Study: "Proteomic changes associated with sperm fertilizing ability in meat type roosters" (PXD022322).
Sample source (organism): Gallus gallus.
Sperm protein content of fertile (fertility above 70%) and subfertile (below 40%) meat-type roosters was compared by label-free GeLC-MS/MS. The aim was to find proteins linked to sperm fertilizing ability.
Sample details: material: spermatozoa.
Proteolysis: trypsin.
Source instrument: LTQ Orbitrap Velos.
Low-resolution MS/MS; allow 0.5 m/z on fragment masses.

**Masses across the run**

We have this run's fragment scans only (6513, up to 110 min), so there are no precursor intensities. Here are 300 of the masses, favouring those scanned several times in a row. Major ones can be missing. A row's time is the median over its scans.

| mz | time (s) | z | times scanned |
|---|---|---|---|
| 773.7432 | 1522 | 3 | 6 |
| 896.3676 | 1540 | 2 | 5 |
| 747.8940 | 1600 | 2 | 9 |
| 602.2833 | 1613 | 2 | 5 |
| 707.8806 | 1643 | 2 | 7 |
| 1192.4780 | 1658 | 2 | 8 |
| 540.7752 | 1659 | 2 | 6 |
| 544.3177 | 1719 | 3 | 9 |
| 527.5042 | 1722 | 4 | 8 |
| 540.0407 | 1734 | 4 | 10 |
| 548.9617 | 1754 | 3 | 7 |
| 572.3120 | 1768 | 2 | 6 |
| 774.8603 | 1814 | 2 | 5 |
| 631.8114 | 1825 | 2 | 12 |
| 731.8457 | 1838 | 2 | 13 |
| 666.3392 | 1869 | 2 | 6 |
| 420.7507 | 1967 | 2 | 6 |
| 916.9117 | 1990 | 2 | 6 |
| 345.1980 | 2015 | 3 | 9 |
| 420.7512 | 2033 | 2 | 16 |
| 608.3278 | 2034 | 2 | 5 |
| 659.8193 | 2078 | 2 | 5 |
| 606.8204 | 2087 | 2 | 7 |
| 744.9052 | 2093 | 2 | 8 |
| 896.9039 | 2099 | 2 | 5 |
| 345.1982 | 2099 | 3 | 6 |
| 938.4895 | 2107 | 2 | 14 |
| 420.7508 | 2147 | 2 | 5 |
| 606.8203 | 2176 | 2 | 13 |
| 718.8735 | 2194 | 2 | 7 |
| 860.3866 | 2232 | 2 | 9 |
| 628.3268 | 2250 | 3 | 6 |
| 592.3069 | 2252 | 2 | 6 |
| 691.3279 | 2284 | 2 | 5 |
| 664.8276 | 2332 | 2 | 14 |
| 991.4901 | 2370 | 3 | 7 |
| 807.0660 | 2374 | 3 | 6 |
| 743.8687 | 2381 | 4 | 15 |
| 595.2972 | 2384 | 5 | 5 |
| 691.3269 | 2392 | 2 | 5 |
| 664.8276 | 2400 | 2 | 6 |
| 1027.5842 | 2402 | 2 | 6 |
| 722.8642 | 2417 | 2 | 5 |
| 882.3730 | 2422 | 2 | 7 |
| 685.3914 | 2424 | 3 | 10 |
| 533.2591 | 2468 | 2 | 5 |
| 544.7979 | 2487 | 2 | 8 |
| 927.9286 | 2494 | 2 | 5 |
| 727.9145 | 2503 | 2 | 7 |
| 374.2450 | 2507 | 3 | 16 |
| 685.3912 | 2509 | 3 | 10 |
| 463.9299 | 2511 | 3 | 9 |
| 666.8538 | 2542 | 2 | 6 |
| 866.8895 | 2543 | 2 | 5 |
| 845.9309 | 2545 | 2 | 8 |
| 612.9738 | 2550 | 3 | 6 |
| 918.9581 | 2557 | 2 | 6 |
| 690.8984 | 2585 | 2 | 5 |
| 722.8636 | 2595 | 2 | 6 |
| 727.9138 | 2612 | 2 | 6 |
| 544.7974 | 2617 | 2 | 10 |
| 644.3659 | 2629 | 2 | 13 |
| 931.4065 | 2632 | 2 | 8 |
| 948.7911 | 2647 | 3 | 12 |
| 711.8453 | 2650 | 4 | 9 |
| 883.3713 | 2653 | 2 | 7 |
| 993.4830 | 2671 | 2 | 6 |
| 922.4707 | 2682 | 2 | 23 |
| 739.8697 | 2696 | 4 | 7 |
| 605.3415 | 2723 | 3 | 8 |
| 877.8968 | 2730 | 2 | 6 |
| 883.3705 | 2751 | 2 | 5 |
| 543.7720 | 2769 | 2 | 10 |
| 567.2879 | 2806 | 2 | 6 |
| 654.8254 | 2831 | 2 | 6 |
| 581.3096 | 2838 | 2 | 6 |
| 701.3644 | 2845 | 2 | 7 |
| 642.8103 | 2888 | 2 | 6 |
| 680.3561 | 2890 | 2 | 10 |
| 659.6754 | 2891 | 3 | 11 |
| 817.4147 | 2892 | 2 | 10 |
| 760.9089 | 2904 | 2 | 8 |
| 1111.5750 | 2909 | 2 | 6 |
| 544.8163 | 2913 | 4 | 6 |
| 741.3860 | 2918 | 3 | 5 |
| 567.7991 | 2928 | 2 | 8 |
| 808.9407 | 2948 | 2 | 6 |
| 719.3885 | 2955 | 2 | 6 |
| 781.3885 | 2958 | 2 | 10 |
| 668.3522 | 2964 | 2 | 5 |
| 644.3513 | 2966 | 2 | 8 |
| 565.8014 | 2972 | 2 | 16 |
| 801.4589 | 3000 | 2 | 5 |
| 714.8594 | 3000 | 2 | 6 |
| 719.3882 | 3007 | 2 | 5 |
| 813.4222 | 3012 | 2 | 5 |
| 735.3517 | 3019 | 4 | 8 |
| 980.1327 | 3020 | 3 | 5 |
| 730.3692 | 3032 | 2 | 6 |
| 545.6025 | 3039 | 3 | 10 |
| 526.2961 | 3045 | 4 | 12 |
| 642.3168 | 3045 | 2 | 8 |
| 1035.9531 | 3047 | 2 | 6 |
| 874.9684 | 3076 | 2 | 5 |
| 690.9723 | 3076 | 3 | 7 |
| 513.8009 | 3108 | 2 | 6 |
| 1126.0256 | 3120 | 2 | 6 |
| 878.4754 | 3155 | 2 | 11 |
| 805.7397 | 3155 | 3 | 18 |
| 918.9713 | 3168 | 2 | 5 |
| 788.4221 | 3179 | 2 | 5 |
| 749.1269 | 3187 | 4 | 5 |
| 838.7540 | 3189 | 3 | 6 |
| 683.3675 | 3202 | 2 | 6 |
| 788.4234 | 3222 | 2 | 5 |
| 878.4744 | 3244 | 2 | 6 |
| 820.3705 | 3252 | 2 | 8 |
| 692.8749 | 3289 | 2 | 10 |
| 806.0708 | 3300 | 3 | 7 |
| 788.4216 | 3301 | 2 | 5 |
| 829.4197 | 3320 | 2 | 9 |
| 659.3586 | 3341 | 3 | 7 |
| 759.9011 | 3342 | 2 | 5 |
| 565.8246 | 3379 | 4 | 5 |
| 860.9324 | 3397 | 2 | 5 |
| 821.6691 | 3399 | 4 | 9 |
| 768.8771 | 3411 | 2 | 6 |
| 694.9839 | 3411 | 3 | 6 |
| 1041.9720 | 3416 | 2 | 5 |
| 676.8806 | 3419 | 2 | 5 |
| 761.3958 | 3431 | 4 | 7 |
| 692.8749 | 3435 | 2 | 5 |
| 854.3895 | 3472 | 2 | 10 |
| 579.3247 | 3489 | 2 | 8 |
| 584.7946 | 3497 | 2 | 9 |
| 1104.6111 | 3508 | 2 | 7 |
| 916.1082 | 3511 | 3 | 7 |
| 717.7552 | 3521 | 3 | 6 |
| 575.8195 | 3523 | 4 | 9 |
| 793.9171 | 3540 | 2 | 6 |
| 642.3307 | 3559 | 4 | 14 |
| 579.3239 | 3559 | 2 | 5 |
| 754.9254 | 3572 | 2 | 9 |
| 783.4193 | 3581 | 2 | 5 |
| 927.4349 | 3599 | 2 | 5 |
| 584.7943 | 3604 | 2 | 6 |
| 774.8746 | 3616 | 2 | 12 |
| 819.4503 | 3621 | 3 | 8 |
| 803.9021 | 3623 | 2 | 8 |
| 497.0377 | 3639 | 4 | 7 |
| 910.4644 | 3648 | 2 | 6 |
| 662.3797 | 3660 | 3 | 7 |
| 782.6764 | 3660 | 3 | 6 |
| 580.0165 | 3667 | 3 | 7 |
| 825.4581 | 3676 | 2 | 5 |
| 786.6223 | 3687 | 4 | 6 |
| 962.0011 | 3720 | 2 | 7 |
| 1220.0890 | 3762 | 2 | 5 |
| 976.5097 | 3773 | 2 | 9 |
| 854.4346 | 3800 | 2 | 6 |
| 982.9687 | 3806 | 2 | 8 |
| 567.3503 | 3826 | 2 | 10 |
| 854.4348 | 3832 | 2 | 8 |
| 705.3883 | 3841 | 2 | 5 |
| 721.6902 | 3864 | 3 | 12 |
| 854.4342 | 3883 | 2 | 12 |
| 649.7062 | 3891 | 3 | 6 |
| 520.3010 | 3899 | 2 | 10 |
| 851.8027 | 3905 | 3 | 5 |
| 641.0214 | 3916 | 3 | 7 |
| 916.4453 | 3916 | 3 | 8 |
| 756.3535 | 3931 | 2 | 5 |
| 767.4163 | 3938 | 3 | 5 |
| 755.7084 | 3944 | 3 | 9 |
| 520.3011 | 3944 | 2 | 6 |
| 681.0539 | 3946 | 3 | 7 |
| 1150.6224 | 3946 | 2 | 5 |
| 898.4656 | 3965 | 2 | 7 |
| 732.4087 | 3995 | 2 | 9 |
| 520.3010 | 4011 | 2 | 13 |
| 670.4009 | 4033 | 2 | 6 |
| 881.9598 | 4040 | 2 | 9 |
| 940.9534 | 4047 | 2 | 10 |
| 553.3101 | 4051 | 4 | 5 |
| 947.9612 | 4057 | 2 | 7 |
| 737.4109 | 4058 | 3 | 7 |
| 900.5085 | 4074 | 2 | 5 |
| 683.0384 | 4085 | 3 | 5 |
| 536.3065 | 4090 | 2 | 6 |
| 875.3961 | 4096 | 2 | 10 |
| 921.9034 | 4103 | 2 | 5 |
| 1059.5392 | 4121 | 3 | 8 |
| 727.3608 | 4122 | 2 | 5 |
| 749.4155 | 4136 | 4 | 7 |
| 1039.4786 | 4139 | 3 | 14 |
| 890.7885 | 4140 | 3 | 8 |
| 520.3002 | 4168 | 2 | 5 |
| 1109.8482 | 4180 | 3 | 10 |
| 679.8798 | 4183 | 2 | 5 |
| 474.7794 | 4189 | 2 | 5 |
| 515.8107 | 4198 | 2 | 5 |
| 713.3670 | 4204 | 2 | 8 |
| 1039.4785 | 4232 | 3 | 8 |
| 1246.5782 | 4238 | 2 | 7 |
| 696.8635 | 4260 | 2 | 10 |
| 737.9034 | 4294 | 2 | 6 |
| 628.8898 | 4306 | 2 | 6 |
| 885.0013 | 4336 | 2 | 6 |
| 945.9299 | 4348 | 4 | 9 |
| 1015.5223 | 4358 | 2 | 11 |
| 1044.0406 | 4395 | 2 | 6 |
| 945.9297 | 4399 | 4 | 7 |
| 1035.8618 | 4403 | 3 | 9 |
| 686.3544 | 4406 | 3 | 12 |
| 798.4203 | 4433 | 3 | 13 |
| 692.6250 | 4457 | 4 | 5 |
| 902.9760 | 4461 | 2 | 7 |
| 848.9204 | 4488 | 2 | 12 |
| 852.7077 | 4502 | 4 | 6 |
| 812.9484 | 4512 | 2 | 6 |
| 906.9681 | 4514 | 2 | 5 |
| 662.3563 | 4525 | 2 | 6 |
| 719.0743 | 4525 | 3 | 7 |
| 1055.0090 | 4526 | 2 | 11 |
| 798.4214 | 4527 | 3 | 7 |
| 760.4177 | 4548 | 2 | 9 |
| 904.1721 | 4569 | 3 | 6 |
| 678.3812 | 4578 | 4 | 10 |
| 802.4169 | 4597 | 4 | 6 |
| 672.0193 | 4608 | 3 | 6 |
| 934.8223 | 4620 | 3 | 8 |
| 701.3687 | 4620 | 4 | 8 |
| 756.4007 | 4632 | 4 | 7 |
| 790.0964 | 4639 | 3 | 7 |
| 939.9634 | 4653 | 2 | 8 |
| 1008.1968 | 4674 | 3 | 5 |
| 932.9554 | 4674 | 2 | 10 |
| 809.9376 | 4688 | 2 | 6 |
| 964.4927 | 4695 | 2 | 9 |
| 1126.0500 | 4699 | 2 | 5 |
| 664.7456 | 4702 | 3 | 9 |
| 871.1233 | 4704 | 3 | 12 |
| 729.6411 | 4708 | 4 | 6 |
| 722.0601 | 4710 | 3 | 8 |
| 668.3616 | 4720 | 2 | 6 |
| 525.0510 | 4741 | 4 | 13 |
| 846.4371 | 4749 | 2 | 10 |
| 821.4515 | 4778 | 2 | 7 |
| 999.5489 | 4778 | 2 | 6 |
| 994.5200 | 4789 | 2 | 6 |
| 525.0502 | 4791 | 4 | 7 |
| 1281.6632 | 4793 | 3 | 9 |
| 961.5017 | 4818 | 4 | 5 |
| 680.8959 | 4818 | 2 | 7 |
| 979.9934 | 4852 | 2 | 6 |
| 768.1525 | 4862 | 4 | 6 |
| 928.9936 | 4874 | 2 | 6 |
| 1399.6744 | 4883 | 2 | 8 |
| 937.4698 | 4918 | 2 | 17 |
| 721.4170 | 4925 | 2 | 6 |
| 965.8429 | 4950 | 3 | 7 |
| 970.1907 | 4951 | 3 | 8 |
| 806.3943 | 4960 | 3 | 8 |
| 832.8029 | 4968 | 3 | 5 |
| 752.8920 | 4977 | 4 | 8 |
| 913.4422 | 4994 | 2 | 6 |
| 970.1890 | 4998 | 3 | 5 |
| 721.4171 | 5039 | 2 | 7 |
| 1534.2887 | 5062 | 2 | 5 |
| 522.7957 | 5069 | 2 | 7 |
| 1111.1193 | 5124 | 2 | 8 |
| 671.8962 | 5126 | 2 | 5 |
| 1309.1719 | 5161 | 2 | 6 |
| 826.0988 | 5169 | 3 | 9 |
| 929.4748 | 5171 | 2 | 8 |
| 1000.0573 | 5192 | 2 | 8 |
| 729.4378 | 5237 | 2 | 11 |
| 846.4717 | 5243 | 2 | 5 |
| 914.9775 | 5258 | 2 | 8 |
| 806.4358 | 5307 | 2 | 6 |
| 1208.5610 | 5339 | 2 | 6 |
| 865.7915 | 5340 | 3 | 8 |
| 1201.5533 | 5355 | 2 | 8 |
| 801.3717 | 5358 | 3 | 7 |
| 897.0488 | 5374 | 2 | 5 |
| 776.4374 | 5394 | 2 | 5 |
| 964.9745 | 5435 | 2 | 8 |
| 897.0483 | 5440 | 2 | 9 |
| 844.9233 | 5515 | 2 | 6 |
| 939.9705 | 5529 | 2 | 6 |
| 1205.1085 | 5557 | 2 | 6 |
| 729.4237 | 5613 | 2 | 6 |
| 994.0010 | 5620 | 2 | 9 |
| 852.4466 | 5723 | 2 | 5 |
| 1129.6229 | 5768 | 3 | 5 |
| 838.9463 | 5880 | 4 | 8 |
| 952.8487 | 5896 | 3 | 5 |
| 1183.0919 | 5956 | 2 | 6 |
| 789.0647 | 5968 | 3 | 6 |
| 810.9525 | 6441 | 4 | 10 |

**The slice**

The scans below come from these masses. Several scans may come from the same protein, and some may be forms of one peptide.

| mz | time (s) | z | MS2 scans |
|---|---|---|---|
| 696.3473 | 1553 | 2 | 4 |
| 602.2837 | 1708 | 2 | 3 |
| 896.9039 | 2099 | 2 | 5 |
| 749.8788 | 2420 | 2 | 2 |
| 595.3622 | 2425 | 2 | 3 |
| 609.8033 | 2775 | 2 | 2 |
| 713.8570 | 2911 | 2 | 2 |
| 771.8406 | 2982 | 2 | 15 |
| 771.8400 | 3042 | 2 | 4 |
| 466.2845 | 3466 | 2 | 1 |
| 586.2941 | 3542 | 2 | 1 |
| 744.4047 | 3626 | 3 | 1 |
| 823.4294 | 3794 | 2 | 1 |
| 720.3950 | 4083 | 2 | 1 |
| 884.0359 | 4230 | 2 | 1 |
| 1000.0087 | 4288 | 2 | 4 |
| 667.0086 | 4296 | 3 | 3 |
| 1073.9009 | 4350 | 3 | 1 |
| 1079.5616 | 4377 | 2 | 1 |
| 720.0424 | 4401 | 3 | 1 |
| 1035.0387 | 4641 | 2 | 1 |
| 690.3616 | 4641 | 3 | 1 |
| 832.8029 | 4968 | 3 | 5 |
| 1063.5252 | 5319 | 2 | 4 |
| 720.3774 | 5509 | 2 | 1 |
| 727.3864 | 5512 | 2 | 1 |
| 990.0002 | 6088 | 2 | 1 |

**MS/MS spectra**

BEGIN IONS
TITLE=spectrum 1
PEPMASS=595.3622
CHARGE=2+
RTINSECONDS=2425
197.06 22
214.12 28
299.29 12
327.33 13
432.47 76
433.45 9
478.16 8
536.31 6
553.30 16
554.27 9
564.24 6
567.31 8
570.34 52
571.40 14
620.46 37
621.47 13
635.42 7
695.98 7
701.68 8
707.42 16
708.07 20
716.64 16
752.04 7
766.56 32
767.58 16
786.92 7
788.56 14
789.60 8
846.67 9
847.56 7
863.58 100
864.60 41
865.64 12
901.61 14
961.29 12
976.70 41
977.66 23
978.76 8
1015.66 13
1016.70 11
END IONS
Hits:
- GRLPPVPALNR [99%]
Marked peaks: y8 = 863.58, y8++ = 432.47, y5 = 570.34, y9 = 976.70, y8 M+1 = 864.60, b6 = 620.46, y7 = 766.56, b2 = 214.12, y9 M+1 = 977.66, b2-NH3 = 197.06, y5-NH3 = 553.30, y7 M+1 = 767.58, b8 = 788.56, b9 = 901.61, y5 M+1 = 571.40, b6 M+1 = 621.47, b3 = 327.33, b10 = 1015.66, a3 = 299.29, b8 M+1 = 789.60

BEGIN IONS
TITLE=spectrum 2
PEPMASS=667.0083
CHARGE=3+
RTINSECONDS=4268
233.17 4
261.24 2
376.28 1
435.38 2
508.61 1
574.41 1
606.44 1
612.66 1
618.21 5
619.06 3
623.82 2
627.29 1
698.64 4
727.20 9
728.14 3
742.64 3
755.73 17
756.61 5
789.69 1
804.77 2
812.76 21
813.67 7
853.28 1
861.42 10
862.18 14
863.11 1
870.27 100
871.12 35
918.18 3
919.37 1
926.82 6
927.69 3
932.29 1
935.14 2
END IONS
Hits:
- FLDNGGC(+57.02)GYILKPEFLR [99%]
Marked peaks: y15++ = 870.27, y14++ = 812.76, y13++ = 755.73, y15-H2O++ or y15-NH3++ = 861.42, y12++ = 727.20, y16++ = 926.82, a2 = 233.17, y11++ = 698.64, b2 = 261.24

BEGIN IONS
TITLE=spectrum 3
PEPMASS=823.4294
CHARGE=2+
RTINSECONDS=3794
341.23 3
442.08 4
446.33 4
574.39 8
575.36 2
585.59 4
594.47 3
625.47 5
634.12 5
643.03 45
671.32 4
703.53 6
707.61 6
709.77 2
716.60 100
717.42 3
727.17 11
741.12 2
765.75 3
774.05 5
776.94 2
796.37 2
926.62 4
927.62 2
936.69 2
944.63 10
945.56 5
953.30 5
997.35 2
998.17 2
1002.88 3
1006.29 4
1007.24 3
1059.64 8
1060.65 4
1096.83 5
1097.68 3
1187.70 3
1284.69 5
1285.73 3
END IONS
Hits:
- VDFPQDQLEKLTGR [99%]
Marked peaks: y12++ = 716.60, y11++ = 643.03, y8 = 944.63, y9 = 1059.64, y5 = 574.39, y6 = 703.53, y11 = 1284.69, y8 M+1 = 945.56, y13++ = 774.05, y4 = 446.33, y9 M+1 = 1060.65, y8-H2O = 926.62, y10 = 1187.70, y10++ = 594.47, y5 M+1 = 575.36

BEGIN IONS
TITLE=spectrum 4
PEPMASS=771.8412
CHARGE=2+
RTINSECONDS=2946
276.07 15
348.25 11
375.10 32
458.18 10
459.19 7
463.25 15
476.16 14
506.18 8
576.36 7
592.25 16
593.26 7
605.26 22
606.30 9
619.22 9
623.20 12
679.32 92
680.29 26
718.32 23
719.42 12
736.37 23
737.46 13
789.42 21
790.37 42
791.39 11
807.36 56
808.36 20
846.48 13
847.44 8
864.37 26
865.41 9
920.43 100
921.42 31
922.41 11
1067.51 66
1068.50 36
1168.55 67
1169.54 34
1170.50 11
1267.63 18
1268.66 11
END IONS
Hits:
- C(+57.02)N(+0.98)VTFLQSEDGSGK [99%]
Marked peaks: y9 = 920.43, y7 = 679.32, y11 = 1168.55, y10 = 1067.51, y8 = 807.36, y8-NH3 = 790.37, y10 M+1 = 1068.50, y11 M+1 = 1169.54, b3 = 375.10, y9 M+1 = 921.42, b7 = 864.37, y7 M+1 = 680.29, b6 = 736.37, b6-H2O = 718.32, b5-H2O = 605.26, y8-H2O = 789.42, y8 M+1 = 808.36, y12 = 1267.63, y6 = 592.25, y5 = 463.25, b2 = 276.07, b4 = 476.16, b7-H2O = 846.48, b6 M+1 = 737.46, b6-H2O M+1 = 719.42, b5 = 623.20, y8-NH3 M+1 = 791.39, y4 = 348.25, y12 M+1 = 1268.66, b4-H2O = 458.18, b7 M+1 = 865.41, y6 M+1 = 593.26

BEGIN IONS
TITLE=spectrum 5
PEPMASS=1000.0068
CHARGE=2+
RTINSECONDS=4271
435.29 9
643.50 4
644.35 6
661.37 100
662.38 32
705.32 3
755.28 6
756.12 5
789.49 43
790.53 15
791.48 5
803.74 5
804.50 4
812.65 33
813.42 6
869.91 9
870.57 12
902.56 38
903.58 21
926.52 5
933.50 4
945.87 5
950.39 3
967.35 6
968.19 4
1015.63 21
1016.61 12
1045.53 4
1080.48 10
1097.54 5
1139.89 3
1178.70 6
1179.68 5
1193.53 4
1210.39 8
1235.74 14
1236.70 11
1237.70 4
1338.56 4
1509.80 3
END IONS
Same neutral mass as scan 2, at another charge and at about the same time. The peaks in common include scan 2's y14++, y15++ and y16++.
Hits:
- FLDNGGC(+57.02)GYILKPEFLR [99%]
Marked peaks: y5 = 661.37, y6 = 789.49, y7 = 902.56, y14++ = 812.65, y5 M+1 = 662.38, y8 = 1015.63, y7 M+1 = 903.58, y6 M+1 = 790.53, y10 = 1235.74, y8 M+1 = 1016.61, y10 M+1 = 1236.70, b10-NH3 = 1080.48, y3 = 435.29, y15++ = 869.91, b11 = 1210.39, b9-NH3 = 967.35, y9 = 1178.70, y5-NH3 = 644.35, y9 M+1 = 1179.68, y16++ = 926.52, b10 = 1097.54, b12 = 1338.56, b11-NH3 = 1193.53, b9-NH3 M+1 = 968.19, y5-H2O = 643.50, y13 = 1509.80

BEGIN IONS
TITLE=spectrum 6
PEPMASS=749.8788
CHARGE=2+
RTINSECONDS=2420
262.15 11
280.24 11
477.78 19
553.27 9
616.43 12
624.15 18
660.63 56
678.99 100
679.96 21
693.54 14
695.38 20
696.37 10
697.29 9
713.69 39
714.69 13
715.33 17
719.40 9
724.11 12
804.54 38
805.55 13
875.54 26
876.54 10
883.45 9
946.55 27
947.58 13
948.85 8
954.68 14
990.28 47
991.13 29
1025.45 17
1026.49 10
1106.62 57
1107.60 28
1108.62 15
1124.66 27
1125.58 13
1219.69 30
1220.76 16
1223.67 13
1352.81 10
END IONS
Hits:
- AAHLC(+57.02)AAGMAAVVEK [99%]
Marked peaks: y13++ = 678.99, y11 = 1106.62, y8 = 804.54, y12 = 1219.69, y11 M+1 = 1107.60, b12 = 1124.66, y10 = 946.55, y9 = 875.54, b7 = 695.38, b10++ = 477.78, b11 = 1025.45, y12 M+1 = 1220.76, y8 M+1 = 805.55, b13 = 1223.67, b12 M+1 = 1125.58, y10 M+1 = 947.58, y6 = 616.43, b3 = 280.24, b3-H2O = 262.15, y9 M+1 = 876.54, b7 M+1 = 696.37, b14 = 1352.81, b11 M+1 = 1026.49, b9 = 883.45, b5 = 553.27

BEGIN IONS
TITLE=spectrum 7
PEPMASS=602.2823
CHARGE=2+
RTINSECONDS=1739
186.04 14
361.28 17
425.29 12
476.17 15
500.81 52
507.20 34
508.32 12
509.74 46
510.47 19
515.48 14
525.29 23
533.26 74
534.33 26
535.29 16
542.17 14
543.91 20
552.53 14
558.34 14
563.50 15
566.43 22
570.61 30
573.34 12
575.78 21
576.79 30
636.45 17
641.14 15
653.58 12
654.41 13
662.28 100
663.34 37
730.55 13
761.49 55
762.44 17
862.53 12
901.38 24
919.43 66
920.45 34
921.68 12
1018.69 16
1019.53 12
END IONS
Hits:
- ANVGTVEGDEGR [99%]
Marked peaks: y6 = 662.28, y5 = 533.26, y9 = 919.43, y7 = 761.49, y10++ = 509.74, y6 M+1 = 663.34, y9 M+1 = 920.45, y5 M+1 = 534.33, y9-H2O = 901.38, b6-NH3 = 525.29, y7 M+1 = 762.44, y3 = 361.28, y10 = 1018.69, y4 = 476.17, b2 = 186.04, b6 = 542.17, b7-NH3 = 654.41, y8 = 862.53, b5-H2O = 425.29, y10 M+1 = 1019.53

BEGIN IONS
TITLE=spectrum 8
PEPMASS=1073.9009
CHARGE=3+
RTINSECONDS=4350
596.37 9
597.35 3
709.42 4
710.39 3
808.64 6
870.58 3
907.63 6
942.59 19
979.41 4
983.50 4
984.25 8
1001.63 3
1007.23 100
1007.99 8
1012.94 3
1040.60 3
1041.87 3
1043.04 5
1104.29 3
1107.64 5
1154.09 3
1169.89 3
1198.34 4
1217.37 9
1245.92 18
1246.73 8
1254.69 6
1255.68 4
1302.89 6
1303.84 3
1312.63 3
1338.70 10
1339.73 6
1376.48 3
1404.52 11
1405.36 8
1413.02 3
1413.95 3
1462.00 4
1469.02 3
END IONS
Hits:
- ANVKGFLGPEQLPEC(+57.02)LKGC(+57.02)DVVVIPAGVPR [90%]
Marked peaks: y23++ = 1245.92, y26++ = 1404.52, y13 = 1338.70, y6 = 596.37, y22++ = 1217.37, y13 M+1 = 1339.73, y8 = 808.64, y9 = 907.63, b12 = 1254.69, b20++ = 1107.64, y7 = 709.42, b12 M+1 = 1255.68, y16++ = 870.58, y20++ = 1104.29, y6 M+1 = 597.35, b24++ = 1312.63

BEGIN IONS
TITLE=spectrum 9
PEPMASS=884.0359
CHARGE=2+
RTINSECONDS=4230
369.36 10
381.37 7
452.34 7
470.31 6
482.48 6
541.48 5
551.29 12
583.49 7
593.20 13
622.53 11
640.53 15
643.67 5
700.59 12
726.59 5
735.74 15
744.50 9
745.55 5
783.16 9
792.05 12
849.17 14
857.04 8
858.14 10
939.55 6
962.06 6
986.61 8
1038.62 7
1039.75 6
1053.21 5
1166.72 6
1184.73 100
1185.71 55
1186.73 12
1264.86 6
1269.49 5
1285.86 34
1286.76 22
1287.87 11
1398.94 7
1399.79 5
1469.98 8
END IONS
Hits:
- ALLALTPTLEKLQEVK [99%]
Marked peaks: y10 = 1184.73, y10 M+1 = 1185.71, y11 = 1285.86, y11 M+1 = 1286.76, y13++ = 735.74, y10++ = 593.20, y14++ = 792.05, b4 = 369.36, y14-H2O++ = 783.16, y6 = 744.50, y13 = 1469.98, y8 = 986.61, y12 = 1398.94, b6 = 583.49, b12 = 1264.86, b5 = 482.48, y10-H2O = 1166.72, y11++ = 643.67, y12 M+1 = 1399.79, y6 M+1 = 745.55, y6-H2O = 726.59

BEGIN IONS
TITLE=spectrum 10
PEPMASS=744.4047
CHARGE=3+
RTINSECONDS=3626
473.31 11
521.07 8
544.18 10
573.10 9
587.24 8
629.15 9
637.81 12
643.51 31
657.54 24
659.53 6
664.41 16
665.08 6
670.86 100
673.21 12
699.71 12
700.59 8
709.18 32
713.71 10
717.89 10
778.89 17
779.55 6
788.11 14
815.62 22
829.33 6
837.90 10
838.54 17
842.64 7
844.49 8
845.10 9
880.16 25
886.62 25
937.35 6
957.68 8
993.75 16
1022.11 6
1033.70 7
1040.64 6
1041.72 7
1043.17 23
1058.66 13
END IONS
Hits:
- TSGDTIRTQNVTAASAIANIVK [99%]
Marked peaks: b14++ = 709.18, b18++ = 880.16, y9 = 886.62, y6 = 657.54, b21++ = 1043.17, y8 = 815.62, b16-H2O++ = 778.89, b20++ or y19++ = 993.75, b13-H2O++ = 664.41, b16++ = 788.11, y11 = 1058.66, b12++ = 637.81, y4 = 473.31, y5 = 544.18, y10 = 957.68, b11++ = 587.24, b17++ = 844.49, y11-NH3 = 1041.72, y16++ = 829.33, y20++ = 1022.11, b19++ = 937.35, y11-H2O = 1040.64

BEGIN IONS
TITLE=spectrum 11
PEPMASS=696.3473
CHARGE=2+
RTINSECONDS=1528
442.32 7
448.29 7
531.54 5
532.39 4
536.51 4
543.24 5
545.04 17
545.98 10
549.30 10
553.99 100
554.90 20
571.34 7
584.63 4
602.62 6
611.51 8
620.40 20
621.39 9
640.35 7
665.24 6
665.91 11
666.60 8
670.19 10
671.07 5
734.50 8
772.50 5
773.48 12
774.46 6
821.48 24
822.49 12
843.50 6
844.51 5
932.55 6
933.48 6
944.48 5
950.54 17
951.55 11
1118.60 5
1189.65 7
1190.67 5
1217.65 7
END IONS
Hits:
- GLDRESNATSSVR [99%]
Marked peaks: y10++ = 553.99, y8 = 821.48, y6 = 620.40, y9 = 950.54, y10-H2O++ = 545.04, y8 M+1 = 822.49, y9 M+1 = 951.55, y5 = 549.30, y6 M+1 = 621.39, y7 = 734.50, y11++ = 611.51, y4 = 448.29, a12 = 1189.65, b4 = 442.32, b5 = 571.34, b6-H2O = 640.35, b12 = 1217.65, y9-H2O = 932.55, b8 = 843.50, b9 = 944.48, b7 = 772.50, b11 = 1118.60

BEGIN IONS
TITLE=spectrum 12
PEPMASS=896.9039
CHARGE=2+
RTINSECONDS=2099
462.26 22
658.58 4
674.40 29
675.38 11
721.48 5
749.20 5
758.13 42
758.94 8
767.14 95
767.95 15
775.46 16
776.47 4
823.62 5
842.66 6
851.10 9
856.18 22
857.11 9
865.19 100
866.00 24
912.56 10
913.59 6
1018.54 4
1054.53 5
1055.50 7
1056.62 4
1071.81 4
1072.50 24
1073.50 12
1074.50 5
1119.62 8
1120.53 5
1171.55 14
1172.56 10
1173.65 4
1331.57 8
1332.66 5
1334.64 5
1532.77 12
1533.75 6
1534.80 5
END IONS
Hits:
- M(+15.99)LPTYVC(+57.02)HTPDGTER [99%]
Marked peaks: y13++ = 767.14, y13-H2O++ = 758.13, y6 = 674.40, y9 = 1072.50, y4 = 462.26, y7 = 775.46, y10 = 1171.55, y9 M+1 = 1073.50, y13 = 1532.77, y6 M+1 = 675.38, y10 M+1 = 1172.56, y8 = 912.56, b11 = 1331.57, b9 = 1119.62, y9-NH3 = 1055.50, y13 M+1 = 1533.75, y8 M+1 = 913.59, b11 M+1 = 1332.66, y11 = 1334.64, y9-H2O = 1054.53, y14++ = 823.62, b6 = 721.48, b9 M+1 = 1120.53, b8 = 1018.54, y7 M+1 = 776.47, y9-NH3 M+1 = 1056.62

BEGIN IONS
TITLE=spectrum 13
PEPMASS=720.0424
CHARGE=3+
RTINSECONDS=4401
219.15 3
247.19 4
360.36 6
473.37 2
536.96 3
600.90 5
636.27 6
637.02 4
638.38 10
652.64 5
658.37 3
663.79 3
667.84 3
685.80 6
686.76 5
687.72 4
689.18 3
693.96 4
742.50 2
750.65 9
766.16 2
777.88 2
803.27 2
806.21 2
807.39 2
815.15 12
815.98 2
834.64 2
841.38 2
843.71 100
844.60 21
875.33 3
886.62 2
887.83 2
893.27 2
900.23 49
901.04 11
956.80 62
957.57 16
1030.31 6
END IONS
Hits:
- VFLLGEEVAQYDGAYKISR [99%]
Marked peaks: y15++ = 843.71, y17++ = 956.80, y16++ = 900.23, y14++ = 815.15, y17+++ = 638.38, y13++ = 750.65, y11++ = 636.27, y12++ = 685.80, b3 = 360.36, y18++ = 1030.31, y10++ = 600.90, b2 = 247.19, y9++ = 536.96, a2 = 219.15, b4 = 473.37

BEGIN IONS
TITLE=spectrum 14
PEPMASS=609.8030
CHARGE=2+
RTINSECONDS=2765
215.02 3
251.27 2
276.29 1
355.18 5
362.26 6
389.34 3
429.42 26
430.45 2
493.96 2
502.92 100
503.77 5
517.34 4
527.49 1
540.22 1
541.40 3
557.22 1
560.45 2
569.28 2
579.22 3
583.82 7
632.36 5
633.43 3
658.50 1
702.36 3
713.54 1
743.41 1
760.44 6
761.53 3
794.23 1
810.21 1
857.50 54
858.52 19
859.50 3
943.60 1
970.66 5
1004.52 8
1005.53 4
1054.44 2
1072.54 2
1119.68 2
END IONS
Against scan 3, this peptide measures about 427.25 Da lighter. Shifted by that mass, divided by the ion's charge: scan 3's y8 to 517.34 (y4 here), y9 to 632.36 (y5 here), y10 to 760.44 (y6 here), y11 to 857.50 (y7 here), y11++ to 429.42 (y7++ here).
Hits:
- VDFPQDQLEK [99%]
Marked peaks: y8++ = 502.92, y7 = 857.50, y7++ = 429.42, y7 M+1 = 858.52, y8 = 1004.52, y6 = 760.44, b3 = 362.26, y5 = 632.36, y4 = 517.34, y8 M+1 = 1005.53, b6 = 702.36, y6 M+1 = 761.53, y3 = 389.34, b2 = 215.02, b9 = 1072.54, b5-H2O = 569.28

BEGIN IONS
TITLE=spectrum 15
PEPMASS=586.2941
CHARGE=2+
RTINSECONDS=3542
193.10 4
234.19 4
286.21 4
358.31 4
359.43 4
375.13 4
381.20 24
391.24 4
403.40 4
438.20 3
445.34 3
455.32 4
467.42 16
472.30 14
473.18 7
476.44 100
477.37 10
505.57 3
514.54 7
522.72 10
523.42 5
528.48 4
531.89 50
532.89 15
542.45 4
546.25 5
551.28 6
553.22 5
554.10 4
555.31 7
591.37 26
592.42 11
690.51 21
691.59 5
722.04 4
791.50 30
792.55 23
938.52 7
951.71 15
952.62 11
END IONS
Hits:
- GYC(+57.02)TVPLFSK [99%]
Marked peaks: y8++ = 476.44, y7 = 791.50, y5 = 591.37, b3 or y3 = 381.20, y6 = 690.51, y8-H2O++ = 467.42, y8 = 951.71, y5 M+1 = 592.42, y8 M+1 = 952.62, b8 = 938.52, y6 M+1 = 691.59, y2 = 234.19, a2 = 193.10

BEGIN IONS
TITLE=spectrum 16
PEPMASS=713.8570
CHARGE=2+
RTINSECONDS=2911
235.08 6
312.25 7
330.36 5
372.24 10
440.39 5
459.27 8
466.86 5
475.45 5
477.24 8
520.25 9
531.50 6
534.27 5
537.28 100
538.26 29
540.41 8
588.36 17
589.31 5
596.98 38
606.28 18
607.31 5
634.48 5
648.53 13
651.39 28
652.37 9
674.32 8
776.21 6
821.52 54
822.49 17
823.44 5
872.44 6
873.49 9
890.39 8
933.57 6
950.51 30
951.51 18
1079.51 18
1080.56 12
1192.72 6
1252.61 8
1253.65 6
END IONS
Hits:
- SFLEEIGNPQHR [99%]
Marked peaks: y4 = 537.28, y7 = 821.52, y10++ = 596.98, y8 = 950.51, y4 M+1 = 538.26, y5 = 651.39, b5 = 606.28, y8 M+1 = 951.51, y9 = 1079.51, y7 M+1 = 822.49, b5-H2O = 588.36, y9 M+1 = 1080.56, b8-NH3 = 873.49, y4-NH3 = 520.25, y5 M+1 = 652.37, b4-H2O = 459.27, y9++ = 540.41, b11 = 1252.61, b8 = 890.39, b4 = 477.24, y2 = 312.25, b2 = 235.08, y8-NH3 = 933.57, b11 M+1 = 1253.65, b8-H2O = 872.44, y10 = 1192.72, y8-H2O++ = 466.86, y3 = 440.39, b5 M+1 = 607.31, b5-H2O M+1 = 589.31

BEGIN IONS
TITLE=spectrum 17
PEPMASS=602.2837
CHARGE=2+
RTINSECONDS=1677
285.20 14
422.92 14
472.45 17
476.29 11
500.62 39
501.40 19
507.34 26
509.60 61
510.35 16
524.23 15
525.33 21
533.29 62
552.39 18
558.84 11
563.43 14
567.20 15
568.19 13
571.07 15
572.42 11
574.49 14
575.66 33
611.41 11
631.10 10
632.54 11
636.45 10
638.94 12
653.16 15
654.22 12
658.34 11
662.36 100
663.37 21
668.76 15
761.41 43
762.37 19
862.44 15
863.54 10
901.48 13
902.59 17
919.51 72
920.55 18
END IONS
Same precursor as scan 7. Recurring here: scan 7's y4, y5, y6, y7, y8, y9 and y10++.
Hits:
- ANVGTVEGDEGR [99%]
Marked peaks: y6 = 662.36, y9 = 919.51, y5 = 533.29, y10++ = 509.60, y7 = 761.41, y6 M+1 = 663.37, b6-NH3 = 525.33, y7 M+1 = 762.37, y9 M+1 = 920.55, y8 = 862.44, b3 = 285.20, y9-H2O = 901.48, y4 = 476.29, y8 M+1 = 863.54

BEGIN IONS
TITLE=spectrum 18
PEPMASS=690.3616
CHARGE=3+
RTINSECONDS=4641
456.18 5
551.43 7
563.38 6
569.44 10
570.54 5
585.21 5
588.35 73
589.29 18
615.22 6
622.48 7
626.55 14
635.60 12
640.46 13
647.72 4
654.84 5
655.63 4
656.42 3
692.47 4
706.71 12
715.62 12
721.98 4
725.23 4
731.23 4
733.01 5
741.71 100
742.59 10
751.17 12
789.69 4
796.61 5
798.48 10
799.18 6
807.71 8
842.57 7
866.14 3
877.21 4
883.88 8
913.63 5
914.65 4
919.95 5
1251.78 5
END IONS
Hits:
- SVVGLLAPEC(+57.02)AATLVPSGDGR [90%]
Marked peaks: b15++ = 741.71, y6 = 588.35, y6 M+1 = 589.29, b13-H2O++ = 626.55, b7 = 640.46, y15++ = 751.17, b13++ = 635.60, y14-H2O++ or y14-NH3++ = 706.71, y14++ = 715.62, b6 = 569.44, y16-H2O++ = 798.48, y18-H2O++ or y18-NH3++ = 883.88, y16++ = 807.71, b7-H2O = 622.48, b6-H2O = 551.43, b13-H2O = 1251.78, b6 M+1 = 570.54, b5 = 456.18

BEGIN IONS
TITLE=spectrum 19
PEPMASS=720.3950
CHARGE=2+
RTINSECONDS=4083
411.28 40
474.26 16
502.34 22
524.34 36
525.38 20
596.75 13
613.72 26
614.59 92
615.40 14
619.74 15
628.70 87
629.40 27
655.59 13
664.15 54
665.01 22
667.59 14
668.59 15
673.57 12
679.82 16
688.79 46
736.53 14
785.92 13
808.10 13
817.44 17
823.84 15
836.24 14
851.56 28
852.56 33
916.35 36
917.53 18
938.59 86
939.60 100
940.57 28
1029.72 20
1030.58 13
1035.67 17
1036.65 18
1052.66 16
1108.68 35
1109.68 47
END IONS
Hits:
- IAM(+15.99)GLSDLVIYTK [99%]
Marked peaks: y11++ = 628.70, y8 = 938.59, y12++ = 664.15, y3 = 411.28, y4 = 524.34, y10 = 1108.68, y7 = 851.56, b5 = 502.34, b10 = 1029.72, b8 = 817.44, a5 = 474.26, y6 = 736.53, b10 M+1 = 1030.58

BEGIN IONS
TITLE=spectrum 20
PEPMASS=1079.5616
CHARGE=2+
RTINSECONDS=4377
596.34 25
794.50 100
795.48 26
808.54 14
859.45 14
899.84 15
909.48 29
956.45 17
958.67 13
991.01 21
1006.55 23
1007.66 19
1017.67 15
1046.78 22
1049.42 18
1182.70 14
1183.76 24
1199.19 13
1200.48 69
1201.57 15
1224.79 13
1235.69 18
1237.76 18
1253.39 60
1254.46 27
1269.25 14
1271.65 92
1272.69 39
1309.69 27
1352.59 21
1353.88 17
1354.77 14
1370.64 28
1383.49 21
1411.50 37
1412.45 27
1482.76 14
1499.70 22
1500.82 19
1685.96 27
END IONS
Hits:
- VFLLGEEVAQYDGAYKISR [99%]
Marked peaks: y7 = 794.50, y11 = 1271.65, y10 = 1200.48, y11 M+1 = 1272.69, y8 = 909.48, y12 = 1370.64, y15 = 1685.96, y7 M+1 = 795.48, y13 = 1499.70, y13 M+1 = 1500.82, y17++ = 956.45, y10 M+1 = 1201.57, a8 = 859.45, y13-NH3 = 1482.76, b9 = 958.67

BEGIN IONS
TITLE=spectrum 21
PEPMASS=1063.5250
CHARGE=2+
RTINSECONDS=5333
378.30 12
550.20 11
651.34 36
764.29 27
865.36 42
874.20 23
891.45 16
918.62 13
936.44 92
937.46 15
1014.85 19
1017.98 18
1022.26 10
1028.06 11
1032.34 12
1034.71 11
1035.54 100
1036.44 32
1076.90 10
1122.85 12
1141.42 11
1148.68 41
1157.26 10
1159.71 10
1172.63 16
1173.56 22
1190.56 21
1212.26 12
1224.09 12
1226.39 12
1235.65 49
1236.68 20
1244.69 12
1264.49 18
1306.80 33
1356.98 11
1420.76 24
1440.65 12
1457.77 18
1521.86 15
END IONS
Hits:
- DDLFNTNASIVATLTTAC(+57.02)AK [99%]
Marked peaks: y10 = 1035.54, y9 = 936.44, y12 = 1235.65, y8 = 865.36, y11 = 1148.68, y6 = 651.34, y13 = 1306.80, y10 M+1 = 1036.44, y7 = 764.29, y14 = 1420.76, b11-NH3 = 1173.56, b11 = 1190.56, y12 M+1 = 1236.68, b14-H2O = 1457.77, b8 = 891.45, b11-H2O = 1172.63, y15 = 1521.86, y9 M+1 = 937.46, y3 = 378.30, y5 = 550.20

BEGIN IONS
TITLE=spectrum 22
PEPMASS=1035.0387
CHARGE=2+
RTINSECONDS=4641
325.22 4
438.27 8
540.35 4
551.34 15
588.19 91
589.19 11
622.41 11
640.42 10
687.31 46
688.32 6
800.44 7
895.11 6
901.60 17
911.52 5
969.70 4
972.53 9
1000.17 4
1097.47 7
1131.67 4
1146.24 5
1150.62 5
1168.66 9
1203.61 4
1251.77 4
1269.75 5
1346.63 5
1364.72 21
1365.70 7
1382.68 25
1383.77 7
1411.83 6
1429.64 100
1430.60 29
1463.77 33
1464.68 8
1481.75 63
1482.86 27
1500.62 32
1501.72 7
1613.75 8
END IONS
Hits:
- SVVGLLAPEC(+57.02)AATLVPSGDGR [90%]
Marked peaks: y14 = 1429.64, y6 = 588.19, b15 = 1481.75, y7 = 687.31, b15-H2O = 1463.77, y15 = 1500.62, y14 M+1 = 1430.60, b15 M+1 = 1482.86, b14 = 1382.68, b14-H2O = 1364.72, y9 = 901.60, b6-H2O = 551.34, b7-H2O = 622.41, y6 M+1 = 589.19, b7 = 640.42, b12 = 1168.66, y10 = 972.53, b15-H2O M+1 = 1464.68, b5-H2O = 438.27, y16 = 1613.75, b14 M+1 = 1383.77, y8 = 800.44, y15 M+1 = 1501.72, b11 = 1097.47, y7 M+1 = 688.32, b12-H2O = 1150.62, b13 = 1269.75, y12 = 1203.61, b4-H2O = 325.22

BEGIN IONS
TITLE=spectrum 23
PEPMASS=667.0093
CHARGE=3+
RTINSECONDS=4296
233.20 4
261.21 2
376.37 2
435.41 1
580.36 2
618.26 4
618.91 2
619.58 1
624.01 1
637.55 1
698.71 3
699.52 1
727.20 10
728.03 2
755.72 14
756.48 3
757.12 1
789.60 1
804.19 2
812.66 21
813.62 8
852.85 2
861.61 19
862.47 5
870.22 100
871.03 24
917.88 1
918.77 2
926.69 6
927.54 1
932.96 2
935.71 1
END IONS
Same precursor as scan 2 and at about the same time. Recurring here: that scan's b2, y11++, y12++, y13++, y14++, y15++ and y16++.
Hits:
- FLDNGGC(+57.02)GYILKPEFLR [99%]
Marked peaks: y15++ = 870.22, y14++ = 812.66, y13++ = 755.72, y12++ = 727.20, y16++ = 926.69, a2 = 233.20, y11++ = 698.71, b2 = 261.21

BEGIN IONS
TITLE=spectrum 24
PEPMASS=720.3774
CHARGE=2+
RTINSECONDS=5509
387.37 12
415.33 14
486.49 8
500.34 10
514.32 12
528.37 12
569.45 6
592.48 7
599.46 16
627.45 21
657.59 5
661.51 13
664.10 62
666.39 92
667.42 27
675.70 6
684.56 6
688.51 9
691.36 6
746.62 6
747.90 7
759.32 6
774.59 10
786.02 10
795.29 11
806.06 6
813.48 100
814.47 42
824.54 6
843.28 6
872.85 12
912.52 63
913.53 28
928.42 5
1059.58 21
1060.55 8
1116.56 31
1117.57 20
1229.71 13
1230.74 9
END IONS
Hits:
- LPLGFVFPFSC(+57.02)R [99%]
Marked peaks: y6 = 813.48, y5 = 666.39, y7 = 912.52, y11++ = 664.10, y6 M+1 = 814.47, y9 = 1116.56, y7 M+1 = 913.53, y5 M+1 = 667.42, b6 = 627.45, y8 = 1059.58, y9 M+1 = 1117.57, a6 = 599.46, y10 = 1229.71, b5 = 528.37, a5 = 500.34, b7 = 774.59, y10 M+1 = 1230.74, y8 M+1 = 1060.55, a7 = 746.62, y4 = 569.45

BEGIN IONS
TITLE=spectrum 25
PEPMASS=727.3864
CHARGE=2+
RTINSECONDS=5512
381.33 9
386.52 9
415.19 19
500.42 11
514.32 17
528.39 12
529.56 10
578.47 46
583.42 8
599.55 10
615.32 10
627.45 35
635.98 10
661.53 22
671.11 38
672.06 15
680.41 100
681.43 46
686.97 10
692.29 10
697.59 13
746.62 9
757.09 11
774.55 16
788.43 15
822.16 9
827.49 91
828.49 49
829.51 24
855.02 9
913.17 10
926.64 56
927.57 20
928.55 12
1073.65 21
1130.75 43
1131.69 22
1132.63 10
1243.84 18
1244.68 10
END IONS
Against scan 24, the neutral mass is about 14.02 Da heavier. The peaks in common include scan 24's b5, b6 and b7. Moved by the same mass: that scan's y4 to 583.42, y5 to 680.41, y6 to 827.49, y7 to 926.64, y8 to 1073.65.
Hits:
- LPLGFVFPFSC(+71.04)R [70%]
Marked peaks: y5 = 680.41, y6 = 827.49, y7 = 926.64, y6 M+1 = 828.49, y5 M+1 = 681.43, y9 = 1130.75, y11++ = 671.11, b6 = 627.45, y9 M+1 = 1131.69, y8 = 1073.65, y7 M+1 = 927.57, y10 = 1243.84, b7 = 774.55, b5 = 528.39, a5 = 500.42, y10 M+1 = 1244.68, b4 = 381.33, y4 = 583.42

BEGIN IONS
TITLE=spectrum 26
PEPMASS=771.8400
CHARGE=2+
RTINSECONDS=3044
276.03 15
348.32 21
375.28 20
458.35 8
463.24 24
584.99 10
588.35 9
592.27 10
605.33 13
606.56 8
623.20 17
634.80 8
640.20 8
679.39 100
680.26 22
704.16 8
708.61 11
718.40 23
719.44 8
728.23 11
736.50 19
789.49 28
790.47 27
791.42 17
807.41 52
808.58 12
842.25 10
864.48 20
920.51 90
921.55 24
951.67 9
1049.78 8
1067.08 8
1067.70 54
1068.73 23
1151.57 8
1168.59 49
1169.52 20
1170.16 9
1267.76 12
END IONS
Same precursor as scan 4, but 2 min later. The peaks in common include that scan's y5, y6, y7, y8, y9, y10, y11 and y12.
Hits:
- C(+57.02)N(+0.98)VTFLQSEDGSGK [98%]
Marked peaks: y7 = 679.39, y9 = 920.51, y10 = 1067.70, y8 = 807.41, y11 = 1168.59, y8-H2O = 789.49, y9 M+1 = 921.55, y5 = 463.24, y10 M+1 = 1068.73, b6-H2O = 718.40, y7 M+1 = 680.26, y4 = 348.32, b3 = 375.28, b7 = 864.48, y11 M+1 = 1169.52, b6 = 736.50, b5 = 623.20, b2 = 276.03, b5-H2O = 605.33, y12 = 1267.76, y8 M+1 = 808.58, y11++ = 584.99, y6 = 592.27, b8 = 951.67, b4-H2O = 458.35, y11-NH3 = 1151.57, y12++ = 634.80

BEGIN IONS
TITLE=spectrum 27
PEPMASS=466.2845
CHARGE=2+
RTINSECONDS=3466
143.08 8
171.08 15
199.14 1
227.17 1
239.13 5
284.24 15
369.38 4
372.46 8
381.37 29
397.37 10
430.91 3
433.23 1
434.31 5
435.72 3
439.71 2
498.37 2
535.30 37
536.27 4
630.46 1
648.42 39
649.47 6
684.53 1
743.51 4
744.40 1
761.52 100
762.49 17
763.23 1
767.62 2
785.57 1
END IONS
Hits:
- AVLLTWTK [99%]
Marked peaks: y6 = 761.52, y5 = 648.42, y4 = 535.30, y6++ = 381.37, y6 M+1 = 762.49, b3 = 284.24, b2 = 171.08, b4 = 397.37, a2 = 143.08, y6-H2O++ = 372.46, y5 M+1 = 649.47, y3 = 434.31, y6-H2O = 743.51, a4 = 369.38, y4 M+1 = 536.27, y7++ = 430.91, b5 = 498.37, b7 = 785.57, b6 = 684.53

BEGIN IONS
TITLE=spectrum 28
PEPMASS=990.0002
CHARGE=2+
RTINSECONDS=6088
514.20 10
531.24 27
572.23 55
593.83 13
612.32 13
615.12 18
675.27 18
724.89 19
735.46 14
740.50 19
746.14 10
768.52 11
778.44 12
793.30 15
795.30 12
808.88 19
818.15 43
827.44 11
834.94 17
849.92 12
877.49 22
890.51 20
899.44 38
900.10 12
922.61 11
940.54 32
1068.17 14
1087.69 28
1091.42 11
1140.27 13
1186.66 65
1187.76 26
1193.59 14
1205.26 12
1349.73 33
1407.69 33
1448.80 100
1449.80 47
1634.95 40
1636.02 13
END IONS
Hits:
- SGGKLEPASLFVYVWYY [99%]
Marked peaks: b14 = 1448.80, b12 = 1186.66, b6 = 572.23, b14 M+1 = 1449.80, b15++ = 818.15, b15 = 1634.95, b16++ = 899.44, y11 = 1407.69, b13 = 1349.73, b10 = 940.54, b11 = 1087.69, y3 = 531.24, b12 M+1 = 1187.76, b14++ = 724.89, b8 = 740.50, y5 = 793.30, b12++ = 593.83, b15 M+1 = 1636.02, y4-H2O = 612.32, b9 = 827.44, b10-H2O = 922.61, y3-NH3 = 514.20

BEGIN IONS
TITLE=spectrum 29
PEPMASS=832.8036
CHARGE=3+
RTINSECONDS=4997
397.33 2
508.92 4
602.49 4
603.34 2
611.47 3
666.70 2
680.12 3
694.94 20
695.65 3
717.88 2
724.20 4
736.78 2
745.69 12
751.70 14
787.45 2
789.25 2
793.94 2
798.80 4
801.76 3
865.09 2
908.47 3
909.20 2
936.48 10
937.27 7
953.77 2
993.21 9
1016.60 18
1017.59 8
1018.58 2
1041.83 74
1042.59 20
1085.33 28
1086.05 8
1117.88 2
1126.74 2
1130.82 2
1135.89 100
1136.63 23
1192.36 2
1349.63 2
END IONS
Hits:
- LLTSPIGDIEVTQLPSPEALKFK [90%]
Marked peaks: y21++ = 1135.89, y19++ = 1041.83, y20++ = 1085.33, y19+++ = 694.94, y9 = 1016.60, y17++ = 936.48, y18++ = 993.21, y9 M+1 = 1017.59, y9++ = 508.92, y16++ = 908.47, y12++ = 680.12, b12-H2O++ = 611.47, y22++ = 1192.36, y14++ = 793.94

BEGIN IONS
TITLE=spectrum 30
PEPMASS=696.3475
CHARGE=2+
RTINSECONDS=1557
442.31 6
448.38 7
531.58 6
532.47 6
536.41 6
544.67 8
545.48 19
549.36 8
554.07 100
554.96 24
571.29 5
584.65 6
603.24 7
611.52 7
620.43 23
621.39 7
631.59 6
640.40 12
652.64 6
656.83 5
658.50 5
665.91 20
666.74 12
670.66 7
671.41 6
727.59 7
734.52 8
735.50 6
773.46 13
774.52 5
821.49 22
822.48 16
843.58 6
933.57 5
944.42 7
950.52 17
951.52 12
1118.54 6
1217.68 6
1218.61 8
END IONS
The same precursor as scan 11 and at about the same time. The peaks in common include scan 11's y4, y5, y6, y7, y8, y9, y10++ and y11++.
Hits:
- GLDRESNATSSVR [99%]
Marked peaks: y10++ = 554.07, y6 = 620.43, y8 = 821.49, y9 = 950.52, y9 M+1 = 951.52, b6-H2O = 640.40, y7 = 734.52, y5 = 549.36, y6 M+1 = 621.39, y11++ = 611.52, y4 = 448.38, b9 = 944.42, b12 = 1217.68, b11 = 1118.54, b8 = 843.58, b4 = 442.31, b5 = 571.29, b6 = 658.50, y9-NH3 = 933.57

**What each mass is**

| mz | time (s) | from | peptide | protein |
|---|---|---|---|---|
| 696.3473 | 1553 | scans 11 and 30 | GLDRESNATSSVR | HK3 |
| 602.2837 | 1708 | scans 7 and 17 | ANVGTVEGDEGR | HK3 |
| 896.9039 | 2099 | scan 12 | M(+15.99)LPTYVC(+57.02)HTPDGTER | HK3 |
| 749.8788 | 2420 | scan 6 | AAHLC(+57.02)AAGMAAVVEK | HK3 |
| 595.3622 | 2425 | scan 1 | GRLPPVPALNR | HK3 |
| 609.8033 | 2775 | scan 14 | VDFPQDQLEK | MDH2 |
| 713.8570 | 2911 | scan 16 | SFLEEIGNPQHR | HK3 |
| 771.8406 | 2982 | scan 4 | C(+57.02)N(+0.98)VTFLQSEDGSGK | HK3 |
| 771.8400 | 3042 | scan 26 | C(+57.02)N(+0.98)VTFLQSEDGSGK | HK3 |
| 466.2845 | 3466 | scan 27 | AVLLTWTK | HK3 |
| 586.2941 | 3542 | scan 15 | GYC(+57.02)TVPLFSK | PLCZ1 |
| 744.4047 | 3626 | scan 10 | TSGDTIRTQNVTAASAIANIVK | TCP1 |
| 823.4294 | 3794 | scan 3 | VDFPQDQLEKLTGR | MDH2 |
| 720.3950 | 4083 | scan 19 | IAM(+15.99)GLSDLVIYTK | PLCZ1 |
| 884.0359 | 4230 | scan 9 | ALLALTPTLEKLQEVK | HK3 |
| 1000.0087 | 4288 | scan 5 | FLDNGGC(+57.02)GYILKPEFLR | PLCZ1 |
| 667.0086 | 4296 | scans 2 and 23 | FLDNGGC(+57.02)GYILKPEFLR | PLCZ1 |
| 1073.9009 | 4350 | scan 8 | ANVKGFLGPEQLPEC(+57.02)LKGC(+57.02)DVVVIPAGVPR | MDH2 |
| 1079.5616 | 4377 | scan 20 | VFLLGEEVAQYDGAYKISR | PDHB |
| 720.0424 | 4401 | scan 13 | VFLLGEEVAQYDGAYKISR | PDHB |
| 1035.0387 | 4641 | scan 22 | SVVGLLAPEC(+57.02)AATLVPSGDGR | HK3 |
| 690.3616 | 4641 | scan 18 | SVVGLLAPEC(+57.02)AATLVPSGDGR | HK3 |
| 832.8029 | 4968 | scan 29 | LLTSPIGDIEVTQLPSPEALKFK | PLCZ1 |
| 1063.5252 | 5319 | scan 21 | DDLFNTNASIVATLTTAC(+57.02)AK | MDH2 |
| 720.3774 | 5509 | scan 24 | LPLGFVFPFSC(+57.02)R | HK3 |
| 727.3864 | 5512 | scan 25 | LPLGFVFPFSC(+71.04)R (uncertain) | HK3, if the peptide is right |
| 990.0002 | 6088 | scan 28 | SGGKLEPASLFVYVWYY | PLCZ1 |

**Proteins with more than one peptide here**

- Scans 1, 4, 6, 7, 9, 11, 12, 16, 17, 18, 22, 24, 26, 27 and 30: 11 peptides of hexokinase (HK3, A0A8V0Y5M6). These scans cover residues 130-140, 162-177, 273-296, 566-586, 635-662, 748-755, 825-836, 964-978 and 1020-1033 of its 1052 residues. Scan 25 may belong here too.
- Scans 2, 5, 15, 19, 23, 28 and 29: 5 peptides of 1-phosphatidylinositol 4,5-bisphosphate phosphodiesterase zeta-1 (PLCZ1, Q2VRL0). These scans cover residues 274-296, 373-385, 477-493 and 611-637 of its 637 residues.
- Scans 3, 8, 14 and 21: 4 peptides of Malate dehydrogenase (MDH2, E1BVT3). These scans cover residues 74-103, 110-129 and 215-228 of its 337 residues.